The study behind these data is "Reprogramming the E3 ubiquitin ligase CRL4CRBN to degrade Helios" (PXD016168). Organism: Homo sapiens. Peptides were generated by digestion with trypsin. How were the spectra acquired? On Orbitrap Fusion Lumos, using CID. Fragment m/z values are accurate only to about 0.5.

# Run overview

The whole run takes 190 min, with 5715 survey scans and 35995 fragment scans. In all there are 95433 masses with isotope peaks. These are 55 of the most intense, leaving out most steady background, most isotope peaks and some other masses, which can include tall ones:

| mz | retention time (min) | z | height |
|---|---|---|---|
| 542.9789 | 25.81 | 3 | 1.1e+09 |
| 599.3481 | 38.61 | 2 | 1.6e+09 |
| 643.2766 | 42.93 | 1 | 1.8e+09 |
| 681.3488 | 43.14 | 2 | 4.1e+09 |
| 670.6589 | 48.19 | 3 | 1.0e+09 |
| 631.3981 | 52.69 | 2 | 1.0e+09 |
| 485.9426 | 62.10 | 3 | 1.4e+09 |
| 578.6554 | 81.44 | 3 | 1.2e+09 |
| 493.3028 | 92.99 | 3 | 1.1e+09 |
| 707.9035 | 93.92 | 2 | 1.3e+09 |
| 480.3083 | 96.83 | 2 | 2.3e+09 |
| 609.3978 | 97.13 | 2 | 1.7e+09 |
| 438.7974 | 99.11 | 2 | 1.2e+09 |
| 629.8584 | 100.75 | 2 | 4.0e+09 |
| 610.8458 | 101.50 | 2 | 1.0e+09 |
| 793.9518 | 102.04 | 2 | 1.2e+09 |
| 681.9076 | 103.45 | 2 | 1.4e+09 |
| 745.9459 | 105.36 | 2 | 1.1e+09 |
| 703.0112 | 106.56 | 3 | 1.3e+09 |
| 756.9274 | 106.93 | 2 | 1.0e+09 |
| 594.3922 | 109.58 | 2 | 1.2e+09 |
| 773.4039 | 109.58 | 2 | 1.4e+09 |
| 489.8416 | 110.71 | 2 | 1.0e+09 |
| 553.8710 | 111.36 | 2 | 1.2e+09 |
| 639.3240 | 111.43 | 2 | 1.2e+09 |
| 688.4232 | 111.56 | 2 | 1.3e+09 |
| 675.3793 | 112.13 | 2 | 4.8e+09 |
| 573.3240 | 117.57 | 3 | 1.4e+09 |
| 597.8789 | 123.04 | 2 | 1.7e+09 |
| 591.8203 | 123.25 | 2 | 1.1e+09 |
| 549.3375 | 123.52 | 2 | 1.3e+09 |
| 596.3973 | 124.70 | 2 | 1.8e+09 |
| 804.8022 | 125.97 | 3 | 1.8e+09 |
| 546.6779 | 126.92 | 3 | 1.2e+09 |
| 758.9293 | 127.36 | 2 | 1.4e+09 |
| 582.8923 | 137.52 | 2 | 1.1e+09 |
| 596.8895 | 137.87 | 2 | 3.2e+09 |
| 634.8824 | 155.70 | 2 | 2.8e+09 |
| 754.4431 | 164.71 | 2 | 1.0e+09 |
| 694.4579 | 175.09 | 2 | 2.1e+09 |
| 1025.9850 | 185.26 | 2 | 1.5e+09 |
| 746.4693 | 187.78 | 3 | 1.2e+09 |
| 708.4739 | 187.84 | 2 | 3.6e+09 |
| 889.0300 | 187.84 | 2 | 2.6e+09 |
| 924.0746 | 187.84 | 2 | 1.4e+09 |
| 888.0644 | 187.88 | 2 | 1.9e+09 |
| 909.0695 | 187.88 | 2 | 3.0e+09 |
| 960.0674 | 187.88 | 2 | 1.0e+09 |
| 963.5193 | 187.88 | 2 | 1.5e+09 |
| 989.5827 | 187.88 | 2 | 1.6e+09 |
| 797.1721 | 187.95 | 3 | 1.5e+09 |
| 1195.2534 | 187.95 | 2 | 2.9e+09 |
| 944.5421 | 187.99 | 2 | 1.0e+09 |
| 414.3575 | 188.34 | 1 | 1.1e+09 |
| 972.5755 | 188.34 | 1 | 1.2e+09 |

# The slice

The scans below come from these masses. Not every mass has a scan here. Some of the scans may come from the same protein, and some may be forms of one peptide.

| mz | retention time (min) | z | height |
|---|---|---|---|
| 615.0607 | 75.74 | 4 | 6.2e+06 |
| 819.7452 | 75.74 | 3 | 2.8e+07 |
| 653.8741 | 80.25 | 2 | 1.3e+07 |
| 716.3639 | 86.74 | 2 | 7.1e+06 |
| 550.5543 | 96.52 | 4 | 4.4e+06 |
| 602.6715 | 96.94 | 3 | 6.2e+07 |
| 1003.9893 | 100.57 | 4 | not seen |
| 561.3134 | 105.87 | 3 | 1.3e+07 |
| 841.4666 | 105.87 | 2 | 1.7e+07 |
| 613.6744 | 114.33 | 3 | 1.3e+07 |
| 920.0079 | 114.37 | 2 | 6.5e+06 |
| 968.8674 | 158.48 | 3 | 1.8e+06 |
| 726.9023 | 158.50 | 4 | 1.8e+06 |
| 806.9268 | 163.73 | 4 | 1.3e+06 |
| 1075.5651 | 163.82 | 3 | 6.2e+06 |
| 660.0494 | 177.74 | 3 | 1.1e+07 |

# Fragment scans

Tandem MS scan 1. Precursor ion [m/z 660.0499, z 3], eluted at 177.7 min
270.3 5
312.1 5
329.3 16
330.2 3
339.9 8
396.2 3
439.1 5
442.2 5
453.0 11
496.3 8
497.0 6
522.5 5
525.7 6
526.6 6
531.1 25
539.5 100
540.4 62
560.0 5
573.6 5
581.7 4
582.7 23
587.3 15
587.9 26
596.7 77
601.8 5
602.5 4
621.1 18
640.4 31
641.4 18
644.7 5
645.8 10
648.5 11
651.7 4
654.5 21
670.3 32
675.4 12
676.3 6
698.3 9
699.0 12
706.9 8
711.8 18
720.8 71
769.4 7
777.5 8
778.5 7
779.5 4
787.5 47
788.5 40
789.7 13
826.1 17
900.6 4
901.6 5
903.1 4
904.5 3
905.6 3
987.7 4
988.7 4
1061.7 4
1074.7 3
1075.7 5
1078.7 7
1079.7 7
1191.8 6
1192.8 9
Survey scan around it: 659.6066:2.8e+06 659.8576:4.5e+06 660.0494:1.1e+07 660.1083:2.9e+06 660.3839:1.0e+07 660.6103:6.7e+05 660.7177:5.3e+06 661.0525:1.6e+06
Candidate sequences: {"[TMT6plex]-RYEILSSIFTPIPGR": "very strong, 99%"}
From: DNA ligase 4 (LIG4, P49917)
Ion assignments:
539.5 → y5
596.7 → b8++
720.8 → b10++
787.5 → y7
670.3 → b9++
640.4 → y6
531.1 → b7-H2O++
654.5 → precursor-H2O+++
711.8 → b10-H2O++ or b10-NH3++
329.3 → y3
587.3 → b8-H2O++
453.0 → b5++
496.3 → b6++
339.9 → b3++
1078.7 → b7
1191.8 → b8
270.3 → y5++
900.6 → y8
987.7 → y9
904.5 → b5
1074.7 → y10

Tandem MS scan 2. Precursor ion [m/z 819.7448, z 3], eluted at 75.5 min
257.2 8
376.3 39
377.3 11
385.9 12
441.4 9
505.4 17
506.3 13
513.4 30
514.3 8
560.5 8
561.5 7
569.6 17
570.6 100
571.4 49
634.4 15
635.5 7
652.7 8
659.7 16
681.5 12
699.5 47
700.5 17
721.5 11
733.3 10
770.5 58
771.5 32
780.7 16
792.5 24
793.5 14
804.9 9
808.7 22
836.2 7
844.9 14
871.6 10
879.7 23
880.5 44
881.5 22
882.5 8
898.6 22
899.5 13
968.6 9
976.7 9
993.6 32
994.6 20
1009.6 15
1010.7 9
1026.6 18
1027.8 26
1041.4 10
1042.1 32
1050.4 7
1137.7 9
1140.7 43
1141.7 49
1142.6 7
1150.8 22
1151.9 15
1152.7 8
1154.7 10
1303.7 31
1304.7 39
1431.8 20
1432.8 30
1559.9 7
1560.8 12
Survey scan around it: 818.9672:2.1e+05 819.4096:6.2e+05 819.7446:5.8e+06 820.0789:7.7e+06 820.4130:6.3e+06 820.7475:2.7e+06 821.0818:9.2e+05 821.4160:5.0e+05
Candidate sequences: {"[TMT6plex]-FEQSASNFYQQQAEGHK[TMT6plex]": "very strong, 99%"}
From: Bridging integrator 2 (BIN2, Q9UBW5)
Ion assignments:
570.6 → y3
770.5 → y5
571.4 → y3 13C
699.5 → y4
1140.7 → b8
376.3 → y1
771.5 → y5 13C
993.6 → b7
1303.7 → b9
513.4 → y2
792.5 → b5
898.6 → y6
994.6 → b7 13C
1431.8 → b10
1026.6 → y7
700.5 → y4 13C
780.7 → b11++
659.7 → y9++
1009.6 → y7-NH3
634.4 → b3
844.9 → b12++
793.5 → b5 13C
899.5 → y6 13C
385.9 → y5++ or y8+++
681.5 → y4-H2O
1560.8 → y11-H2O
721.5 → b4
1154.7 → y8
1041.4 → y16++ or b16++
733.3 → y10++
1010.7 → y7-NH3 13C
976.7 → y15++
652.7 → b9++
514.3 → y2 13C
257.2 → y2++
1559.9 → b11
635.5 → b3 13C

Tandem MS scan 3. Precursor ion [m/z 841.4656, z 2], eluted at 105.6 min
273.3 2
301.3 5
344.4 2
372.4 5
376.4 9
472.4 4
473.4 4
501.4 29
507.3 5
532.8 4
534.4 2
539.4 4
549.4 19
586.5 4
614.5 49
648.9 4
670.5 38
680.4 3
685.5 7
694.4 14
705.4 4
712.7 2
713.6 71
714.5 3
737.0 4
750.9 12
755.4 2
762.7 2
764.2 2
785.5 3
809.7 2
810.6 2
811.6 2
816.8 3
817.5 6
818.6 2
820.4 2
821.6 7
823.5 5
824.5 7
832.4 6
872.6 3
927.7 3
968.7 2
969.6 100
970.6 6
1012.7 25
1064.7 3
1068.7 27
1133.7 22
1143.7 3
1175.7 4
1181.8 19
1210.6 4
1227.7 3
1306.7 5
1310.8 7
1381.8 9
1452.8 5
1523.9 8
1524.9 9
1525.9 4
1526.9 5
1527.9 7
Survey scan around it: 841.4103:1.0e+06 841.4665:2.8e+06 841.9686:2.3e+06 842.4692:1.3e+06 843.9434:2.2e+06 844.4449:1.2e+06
Candidate sequences: {"[TMT6plex]-AAEIVPSDMYK[TMT6plex]": "very strong, 99%"}
From: DNA ligase 4 (LIG4, P49917)
Ion assignments:
969.6 → y6
713.6 → b5
614.5 → b4
670.5 → y3
501.4 → b3
1068.7 → y7
1012.7 → b8
1181.8 → y8
376.4 → y1
1381.8 → y10
1310.8 → y9
685.5 → a5
970.6 → y6 13C
301.3 → b1
372.4 → b2
1306.7 → b10
586.5 → a4
539.4 → y2
473.4 → a3
872.6 → y5
785.5 → y4
714.5 → b5 13C
1143.7 → b9
273.3 → a1
344.4 → a2
810.6 → b6

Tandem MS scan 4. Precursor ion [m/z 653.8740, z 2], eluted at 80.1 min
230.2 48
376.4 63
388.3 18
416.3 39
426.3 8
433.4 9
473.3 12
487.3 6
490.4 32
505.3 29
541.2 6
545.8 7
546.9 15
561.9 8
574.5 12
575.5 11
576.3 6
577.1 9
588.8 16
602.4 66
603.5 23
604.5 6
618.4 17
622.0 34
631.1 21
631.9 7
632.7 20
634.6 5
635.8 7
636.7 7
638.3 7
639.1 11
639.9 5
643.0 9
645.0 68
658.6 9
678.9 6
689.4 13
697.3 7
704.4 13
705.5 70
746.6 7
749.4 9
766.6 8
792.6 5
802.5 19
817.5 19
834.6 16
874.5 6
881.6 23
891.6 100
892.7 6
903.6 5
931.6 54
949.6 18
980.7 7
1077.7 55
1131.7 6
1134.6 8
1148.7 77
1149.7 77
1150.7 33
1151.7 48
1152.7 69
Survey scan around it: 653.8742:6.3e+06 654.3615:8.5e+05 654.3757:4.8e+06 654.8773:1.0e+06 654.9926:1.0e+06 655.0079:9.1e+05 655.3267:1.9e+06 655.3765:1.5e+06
Candidate sequences: {"[TMT6plex]-WGESLEK[TMT6plex]": "very strong, 99%"}
From: Regulator of G-protein signaling 3 (RGS3, P49796)
Ion assignments:
891.6 → y6
705.5 → y4
645.0 → precursor-H2O++
602.4 → b3
376.4 → y1
931.6 → b6
416.3 → b1
505.3 → y2
603.5 → b3 13C
802.5 → b5
817.5 → y5-NH3
388.3 → a1
618.4 → y3
834.6 → y5
689.4 → b4
473.3 → b2
574.5 → a3
874.5 → y6-NH3
892.7 → y6 13C
903.6 → a6

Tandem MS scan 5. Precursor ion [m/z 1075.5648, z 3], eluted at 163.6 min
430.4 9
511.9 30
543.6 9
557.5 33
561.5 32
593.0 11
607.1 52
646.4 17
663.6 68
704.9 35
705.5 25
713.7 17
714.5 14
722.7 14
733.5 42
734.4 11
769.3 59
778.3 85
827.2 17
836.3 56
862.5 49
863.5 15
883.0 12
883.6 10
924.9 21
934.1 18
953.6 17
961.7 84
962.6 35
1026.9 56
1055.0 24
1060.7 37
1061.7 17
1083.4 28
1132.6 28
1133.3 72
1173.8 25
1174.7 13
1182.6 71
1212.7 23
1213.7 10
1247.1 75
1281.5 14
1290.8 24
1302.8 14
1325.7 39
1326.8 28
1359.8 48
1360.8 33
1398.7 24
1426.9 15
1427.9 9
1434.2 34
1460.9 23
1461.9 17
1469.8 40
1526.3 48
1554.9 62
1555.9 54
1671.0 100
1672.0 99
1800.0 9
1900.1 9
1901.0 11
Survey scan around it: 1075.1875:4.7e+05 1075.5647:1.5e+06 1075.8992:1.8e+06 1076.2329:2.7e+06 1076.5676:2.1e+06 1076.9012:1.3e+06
Candidate sequences: {"[TMT6plex]-GHLNSTNC[Carbamidomethyl]VITQPLTGELVVESSEAAIR": "very strong, 99%"}
From: Vacuolar protein sorting-associated protein 26C (VPS26C, O14972)
Ion assignments:
1671.0 → y16
1672.0 → y16 13C
778.3 → b12++
961.7 → y9
1247.1 → b21++
1182.6 → b20++
663.6 → b10++
1554.9 → b12
836.3 → y16++
1026.9 → b17++
1555.9 → b12 13C
607.1 → b9++
862.5 → y8
1526.3 → b27++
1359.8 → y13
733.5 → y7
1325.7 → b10
1060.7 → y10
962.6 → y9 13C
1434.2 → b25++
557.5 → b8++
1360.8 → y13 13C
1083.4 → b18++
1132.6 → b19++
1326.8 → b10 13C
1173.8 → y11
1212.7 → b9
953.6 → b7
646.4 → y6
1061.7 → y10 13C
863.5 → y8 13C
1426.9 → b11
1281.5 → b22-H2O++
1302.8 → y12
1174.7 → y11 13C
883.0 → b14++
1901.0 → y18 13C
734.4 → y7 13C
1213.7 → b9 13C
1427.9 → b11 13C
1900.1 → y18
430.4 → y4

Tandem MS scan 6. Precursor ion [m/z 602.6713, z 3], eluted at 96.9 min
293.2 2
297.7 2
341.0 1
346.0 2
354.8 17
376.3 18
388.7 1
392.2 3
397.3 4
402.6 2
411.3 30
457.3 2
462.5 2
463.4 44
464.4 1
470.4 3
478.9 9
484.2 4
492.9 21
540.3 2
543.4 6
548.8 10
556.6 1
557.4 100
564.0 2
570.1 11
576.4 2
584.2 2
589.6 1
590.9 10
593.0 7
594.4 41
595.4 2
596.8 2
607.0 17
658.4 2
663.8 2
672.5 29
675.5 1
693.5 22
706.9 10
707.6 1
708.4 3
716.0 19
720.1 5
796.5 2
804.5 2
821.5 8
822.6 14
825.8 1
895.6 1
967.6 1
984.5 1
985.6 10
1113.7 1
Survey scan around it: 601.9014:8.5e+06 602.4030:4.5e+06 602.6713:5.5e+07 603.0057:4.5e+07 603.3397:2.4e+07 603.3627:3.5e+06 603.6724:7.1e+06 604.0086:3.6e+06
Candidate sequences: {"[TMT6plex]-LNHNLYEVMSK[TMT6plex]": "very strong, 99%"}
From: Bridging integrator 2 (BIN2, Q9UBW5)
Ion assignments:
557.4 → b7++
463.4 → y2
594.4 → y3 or b3
411.3 → b5++
672.5 → b9++
693.5 → y4
492.9 → b6++
716.0 → b10++
376.3 → y1
354.8 → b4++
607.0 → y8++ or b8++
822.6 → y5
706.9 → b10-H2O++
985.6 → y6
821.5 → b5
708.4 → b4
596.8 → precursor-H2O+++
984.5 → b6
464.4 → y2 13C

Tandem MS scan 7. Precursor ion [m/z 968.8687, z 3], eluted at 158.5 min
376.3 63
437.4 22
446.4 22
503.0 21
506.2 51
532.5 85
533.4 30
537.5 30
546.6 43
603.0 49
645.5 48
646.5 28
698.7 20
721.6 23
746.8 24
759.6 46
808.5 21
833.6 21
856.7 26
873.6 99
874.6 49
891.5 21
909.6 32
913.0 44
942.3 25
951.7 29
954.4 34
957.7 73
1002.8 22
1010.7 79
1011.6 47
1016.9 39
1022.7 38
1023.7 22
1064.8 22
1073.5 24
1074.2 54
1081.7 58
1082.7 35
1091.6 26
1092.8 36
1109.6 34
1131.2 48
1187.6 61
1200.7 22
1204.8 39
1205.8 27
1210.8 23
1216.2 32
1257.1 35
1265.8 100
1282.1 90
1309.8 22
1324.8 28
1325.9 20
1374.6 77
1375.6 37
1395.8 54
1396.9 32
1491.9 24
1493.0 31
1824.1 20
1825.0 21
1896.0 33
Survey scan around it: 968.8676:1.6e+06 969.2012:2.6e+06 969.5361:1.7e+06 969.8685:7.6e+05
Candidate sequences: {"[TMT6plex]-IYSQSTLSLSTVANEAHNNLGVK[TMT6plex]": "very strong, 99%"}
From: Calmodulin-regulated spectrin-associated protein 3 (CAMSAP3, Q9P1Y5)
Ion assignments:
873.6 → y6
1282.1 → y22++
532.5 → y3
1010.7 → y7
376.3 → y1
1081.7 → y8
1395.8 → y11
874.6 → y6 13C
645.5 → y4
1011.6 → y7 13C
759.6 → y5
1016.9 → b17++
1204.8 → b9-H2O
1022.7 → b7
1092.8 → y19++
1082.7 → y8 13C
1109.6 → b8
1396.9 → y11 13C
909.6 → b6
533.4 → y3 13C
1324.8 → y10
1091.6 → b8-H2O
856.7 → y6-NH3
942.3 → y16++
1491.9 → b12-H2O
1073.5 → b18++
746.8 → b12-H2O++
1210.8 → y9
721.6 → b4
1309.8 → b10
1023.7 → b7 13C
1064.8 → b18-H2O++ or y8-NH3
437.4 → y6++
808.5 → b5
891.5 → b6-H2O
1825.0 → b15 13C
698.7 → y11++
1824.1 → b15
1325.9 → y10 13C

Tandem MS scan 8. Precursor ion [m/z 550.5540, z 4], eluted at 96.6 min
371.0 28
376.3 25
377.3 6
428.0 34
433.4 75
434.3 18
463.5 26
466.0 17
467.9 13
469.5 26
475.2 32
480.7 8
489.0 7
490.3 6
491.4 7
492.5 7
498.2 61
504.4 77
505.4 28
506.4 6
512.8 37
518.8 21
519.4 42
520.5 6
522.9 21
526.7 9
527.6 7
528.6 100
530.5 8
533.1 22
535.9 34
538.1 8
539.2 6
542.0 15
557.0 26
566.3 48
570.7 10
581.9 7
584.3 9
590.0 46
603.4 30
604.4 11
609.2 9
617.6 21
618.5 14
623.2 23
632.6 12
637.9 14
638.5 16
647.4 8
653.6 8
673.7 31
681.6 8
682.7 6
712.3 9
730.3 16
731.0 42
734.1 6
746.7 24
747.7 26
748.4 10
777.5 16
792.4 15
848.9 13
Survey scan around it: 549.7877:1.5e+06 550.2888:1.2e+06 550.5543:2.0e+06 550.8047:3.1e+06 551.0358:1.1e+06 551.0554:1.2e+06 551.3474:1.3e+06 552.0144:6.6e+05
Candidate sequences: {"[TMT6plex]-FIIHNALSHC[Carbamidomethyl]C[Carbamidomethyl]LAGK[TMT6plex]": "very strong, 99%"}
From: Calmodulin-regulated spectrin-associated protein 3 (CAMSAP3, Q9P1Y5)
Ion assignments:
528.6 → b11+++
504.4 → y3
433.4 → y2
566.3 → b12+++
590.0 → b13+++
428.0 → b5++
475.2 → b10+++
673.7 → y10++
603.4 → b3
371.0 → b4++
505.4 → y3 13C
463.5 → b6++
376.3 → y1
617.6 → y4
434.3 → y2 13C
730.3 → y11++
777.5 → y5
637.9 → y9++
604.4 → b3 13C
490.3 → b2

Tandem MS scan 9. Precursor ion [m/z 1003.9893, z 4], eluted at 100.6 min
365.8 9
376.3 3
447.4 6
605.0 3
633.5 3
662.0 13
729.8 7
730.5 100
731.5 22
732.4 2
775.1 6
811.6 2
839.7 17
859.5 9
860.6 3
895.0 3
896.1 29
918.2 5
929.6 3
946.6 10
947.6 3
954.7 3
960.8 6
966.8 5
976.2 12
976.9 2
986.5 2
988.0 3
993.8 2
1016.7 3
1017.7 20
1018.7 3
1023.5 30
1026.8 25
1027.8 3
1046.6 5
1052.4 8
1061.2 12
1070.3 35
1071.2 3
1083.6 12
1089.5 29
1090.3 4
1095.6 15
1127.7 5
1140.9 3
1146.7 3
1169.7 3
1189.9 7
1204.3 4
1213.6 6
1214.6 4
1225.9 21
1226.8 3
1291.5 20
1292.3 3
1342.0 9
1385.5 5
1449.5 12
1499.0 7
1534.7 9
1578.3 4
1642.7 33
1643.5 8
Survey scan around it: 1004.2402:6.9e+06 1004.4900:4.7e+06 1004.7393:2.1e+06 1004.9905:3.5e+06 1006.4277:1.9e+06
Candidate sequences: {"[TMT6plex]-ENENIHNQNPEELC[Carbamidomethyl]TSPTLMTSQVASEPGEAK[TMT6plex]": "very strong, 99%"}
From: Bridging integrator 2 (BIN2, Q9UBW5)
Ion assignments:
730.5 → y5
1070.3 → b16++
1642.7 → b27++
896.1 → b13++
1026.8 → b15++
731.5 → y5 13C
1225.9 → b19++
1017.7 → y8
1291.5 → b20++
839.7 → b12++
662.0 → b9++
976.2 → b14++
1449.5 → b23++
1061.2 → b16-H2O++
946.6 → y7
365.8 → y5++
859.5 → y6
1342.0 → b21++
1534.7 → b25++
1499.0 → b24++
447.4 → y2
775.1 → b11++
1385.5 → b22++
1018.7 → y8 13C
633.5 → y4
376.3 → y1
860.6 → y6 13C
947.6 → y7 13C
605.0 → b8++
811.6 → b5-H2O

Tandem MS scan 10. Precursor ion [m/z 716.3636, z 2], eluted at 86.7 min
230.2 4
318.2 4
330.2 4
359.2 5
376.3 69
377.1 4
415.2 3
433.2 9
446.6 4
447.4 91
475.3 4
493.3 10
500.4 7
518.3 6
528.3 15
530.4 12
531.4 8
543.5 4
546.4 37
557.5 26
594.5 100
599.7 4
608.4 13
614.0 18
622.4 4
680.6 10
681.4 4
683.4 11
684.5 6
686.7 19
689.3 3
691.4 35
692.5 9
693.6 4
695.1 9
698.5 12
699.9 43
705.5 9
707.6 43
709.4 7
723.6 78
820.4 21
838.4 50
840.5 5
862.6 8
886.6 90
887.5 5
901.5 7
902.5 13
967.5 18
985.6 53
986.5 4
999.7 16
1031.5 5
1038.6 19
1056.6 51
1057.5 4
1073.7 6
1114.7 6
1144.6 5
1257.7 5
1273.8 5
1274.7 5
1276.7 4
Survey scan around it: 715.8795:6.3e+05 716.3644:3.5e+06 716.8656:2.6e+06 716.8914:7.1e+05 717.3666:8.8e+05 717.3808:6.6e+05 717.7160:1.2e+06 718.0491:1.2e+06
Candidate sequences: {"TDTDLYEFAK[TMT6plex]": "very strong, 99%"}
From: Peptidylprolyl isomerase domain and WD repeat-containing protein 1 (PPWD1, Q96BP3)
Ion assignments:
594.5 → y3
447.4 → y2
886.6 → y5
723.6 → y4
376.3 → y1
985.6 → b8
1056.6 → b9
838.4 → b7
707.6 → precursor-H2O++
546.4 → b5
691.4 → b6-H2O
820.4 → b7-H2O
1038.6 → b9-H2O
967.5 → b8-H2O
999.7 → y6
528.3 → b5-H2O
608.4 → y8++
705.5 → y4-H2O
692.5 → b6-H2O 13C
433.2 → b4
500.4 → y6++
709.4 → b6
518.3 → a5
1114.7 → y7
887.5 → y5 13C
359.2 → y1-NH3
318.2 → b3
986.5 → b8 13C
1057.5 → b9 13C
415.2 → b4-H2O

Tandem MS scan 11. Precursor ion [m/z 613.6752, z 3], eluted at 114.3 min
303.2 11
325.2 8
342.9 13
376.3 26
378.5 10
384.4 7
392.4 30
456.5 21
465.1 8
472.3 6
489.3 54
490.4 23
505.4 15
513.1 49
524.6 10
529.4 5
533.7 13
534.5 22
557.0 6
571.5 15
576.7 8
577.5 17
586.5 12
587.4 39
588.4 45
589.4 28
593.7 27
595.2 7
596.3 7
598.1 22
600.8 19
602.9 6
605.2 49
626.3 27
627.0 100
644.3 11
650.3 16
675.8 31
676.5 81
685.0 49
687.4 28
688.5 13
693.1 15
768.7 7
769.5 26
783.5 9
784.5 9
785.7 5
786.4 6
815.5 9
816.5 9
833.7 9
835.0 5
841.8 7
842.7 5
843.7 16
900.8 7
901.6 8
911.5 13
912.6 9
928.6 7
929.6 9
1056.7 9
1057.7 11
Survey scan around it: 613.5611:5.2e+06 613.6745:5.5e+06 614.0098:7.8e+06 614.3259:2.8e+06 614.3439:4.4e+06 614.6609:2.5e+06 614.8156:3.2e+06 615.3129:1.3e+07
Candidate sequences: {"[TMT6plex]-GN[Deamidated]GQPVQLQVVWQR": "strong, 90%", "[TMT6plex]-GNGQ[Deamidated]PVQLQVVWQR": "very weak, 10%"}
The peaks do not settle the modification site.
From: Exosome complex component 10 (EXOSC10, Q01780)
Ion assignments for the first candidate:
489.3 → y3
513.1 → b8++
588.4 → y4
587.4 → b4
675.8 → b11++
392.4 → b6++
687.4 → y5
626.3 → b10++
490.4 → y3 13C
911.5 → b7
688.5 → y5 13C
303.2 → y2
815.5 → y6
783.5 → b6
912.6 → b7 13C
1056.7 → y8
576.7 → b9++
465.1 → y7++
384.4 → b2-H2O
928.6 → y7
472.3 → y3-NH3

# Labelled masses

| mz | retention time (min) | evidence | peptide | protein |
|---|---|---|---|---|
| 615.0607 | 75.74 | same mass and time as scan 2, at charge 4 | [TMT6plex]-FEQSASNFYQQQAEGHK[TMT6plex] | BIN2 |
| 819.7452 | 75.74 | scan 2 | [TMT6plex]-FEQSASNFYQQQAEGHK[TMT6plex] | BIN2 |
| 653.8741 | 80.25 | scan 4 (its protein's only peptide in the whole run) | [TMT6plex]-WGESLEK[TMT6plex] | RGS3 (rests on one peptide) |
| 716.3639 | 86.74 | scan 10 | TDTDLYEFAK[TMT6plex] | PPWD1 |
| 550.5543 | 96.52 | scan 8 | [TMT6plex]-FIIHNALSHC[Carbamidomethyl]C[Carbamidomethyl]LAGK[TMT6plex] | CAMSAP3 |
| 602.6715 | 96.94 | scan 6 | [TMT6plex]-LNHNLYEVMSK[TMT6plex] | BIN2 |
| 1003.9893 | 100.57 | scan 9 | [TMT6plex]-ENENIHNQNPEELC[Carbamidomethyl]TSPTLMTSQVASEPGEAK[TMT6plex] | BIN2 |
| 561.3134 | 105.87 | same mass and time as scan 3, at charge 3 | [TMT6plex]-AAEIVPSDMYK[TMT6plex] | LIG4 |
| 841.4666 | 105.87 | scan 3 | [TMT6plex]-AAEIVPSDMYK[TMT6plex] | LIG4 |
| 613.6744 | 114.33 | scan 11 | [TMT6plex]-GN[Deamidated]GQPVQLQVVWQR (site uncertain) | EXOSC10 |
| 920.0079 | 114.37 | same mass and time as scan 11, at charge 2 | [TMT6plex]-GN[Deamidated]GQPVQLQVVWQR (site uncertain) | EXOSC10 |
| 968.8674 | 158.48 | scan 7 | [TMT6plex]-IYSQSTLSLSTVANEAHNNLGVK[TMT6plex] | CAMSAP3 |
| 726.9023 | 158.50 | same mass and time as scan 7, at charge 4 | [TMT6plex]-IYSQSTLSLSTVANEAHNNLGVK[TMT6plex] | CAMSAP3 |
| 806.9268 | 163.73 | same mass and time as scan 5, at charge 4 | [TMT6plex]-GHLNSTNC[Carbamidomethyl]VITQPLTGELVVESSEAAIR | VPS26C |
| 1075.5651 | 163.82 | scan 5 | [TMT6plex]-GHLNSTNC[Carbamidomethyl]VITQPLTGELVVESSEAAIR | VPS26C |
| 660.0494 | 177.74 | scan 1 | [TMT6plex]-RYEILSSIFTPIPGR | LIG4 |

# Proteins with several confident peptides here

- Scans 1 and 3: 2 peptides of DNA ligase 4 (LIG4, P49917). These scans cover residues 385-399 and 561-571 of its 911 residues.
- Scans 2, 6 and 9: 3 peptides of Bridging integrator 2 (BIN2, Q9UBW5). These scans cover residues 43-59, 227-237 and 483-514 of its 565 residues.
- Scans 7 and 8: 2 peptides of Calmodulin-regulated spectrin-associated protein 3 (CAMSAP3, Q9P1Y5). These scans cover residues 1044-1066 and 1123-1137 of its 1249 residues.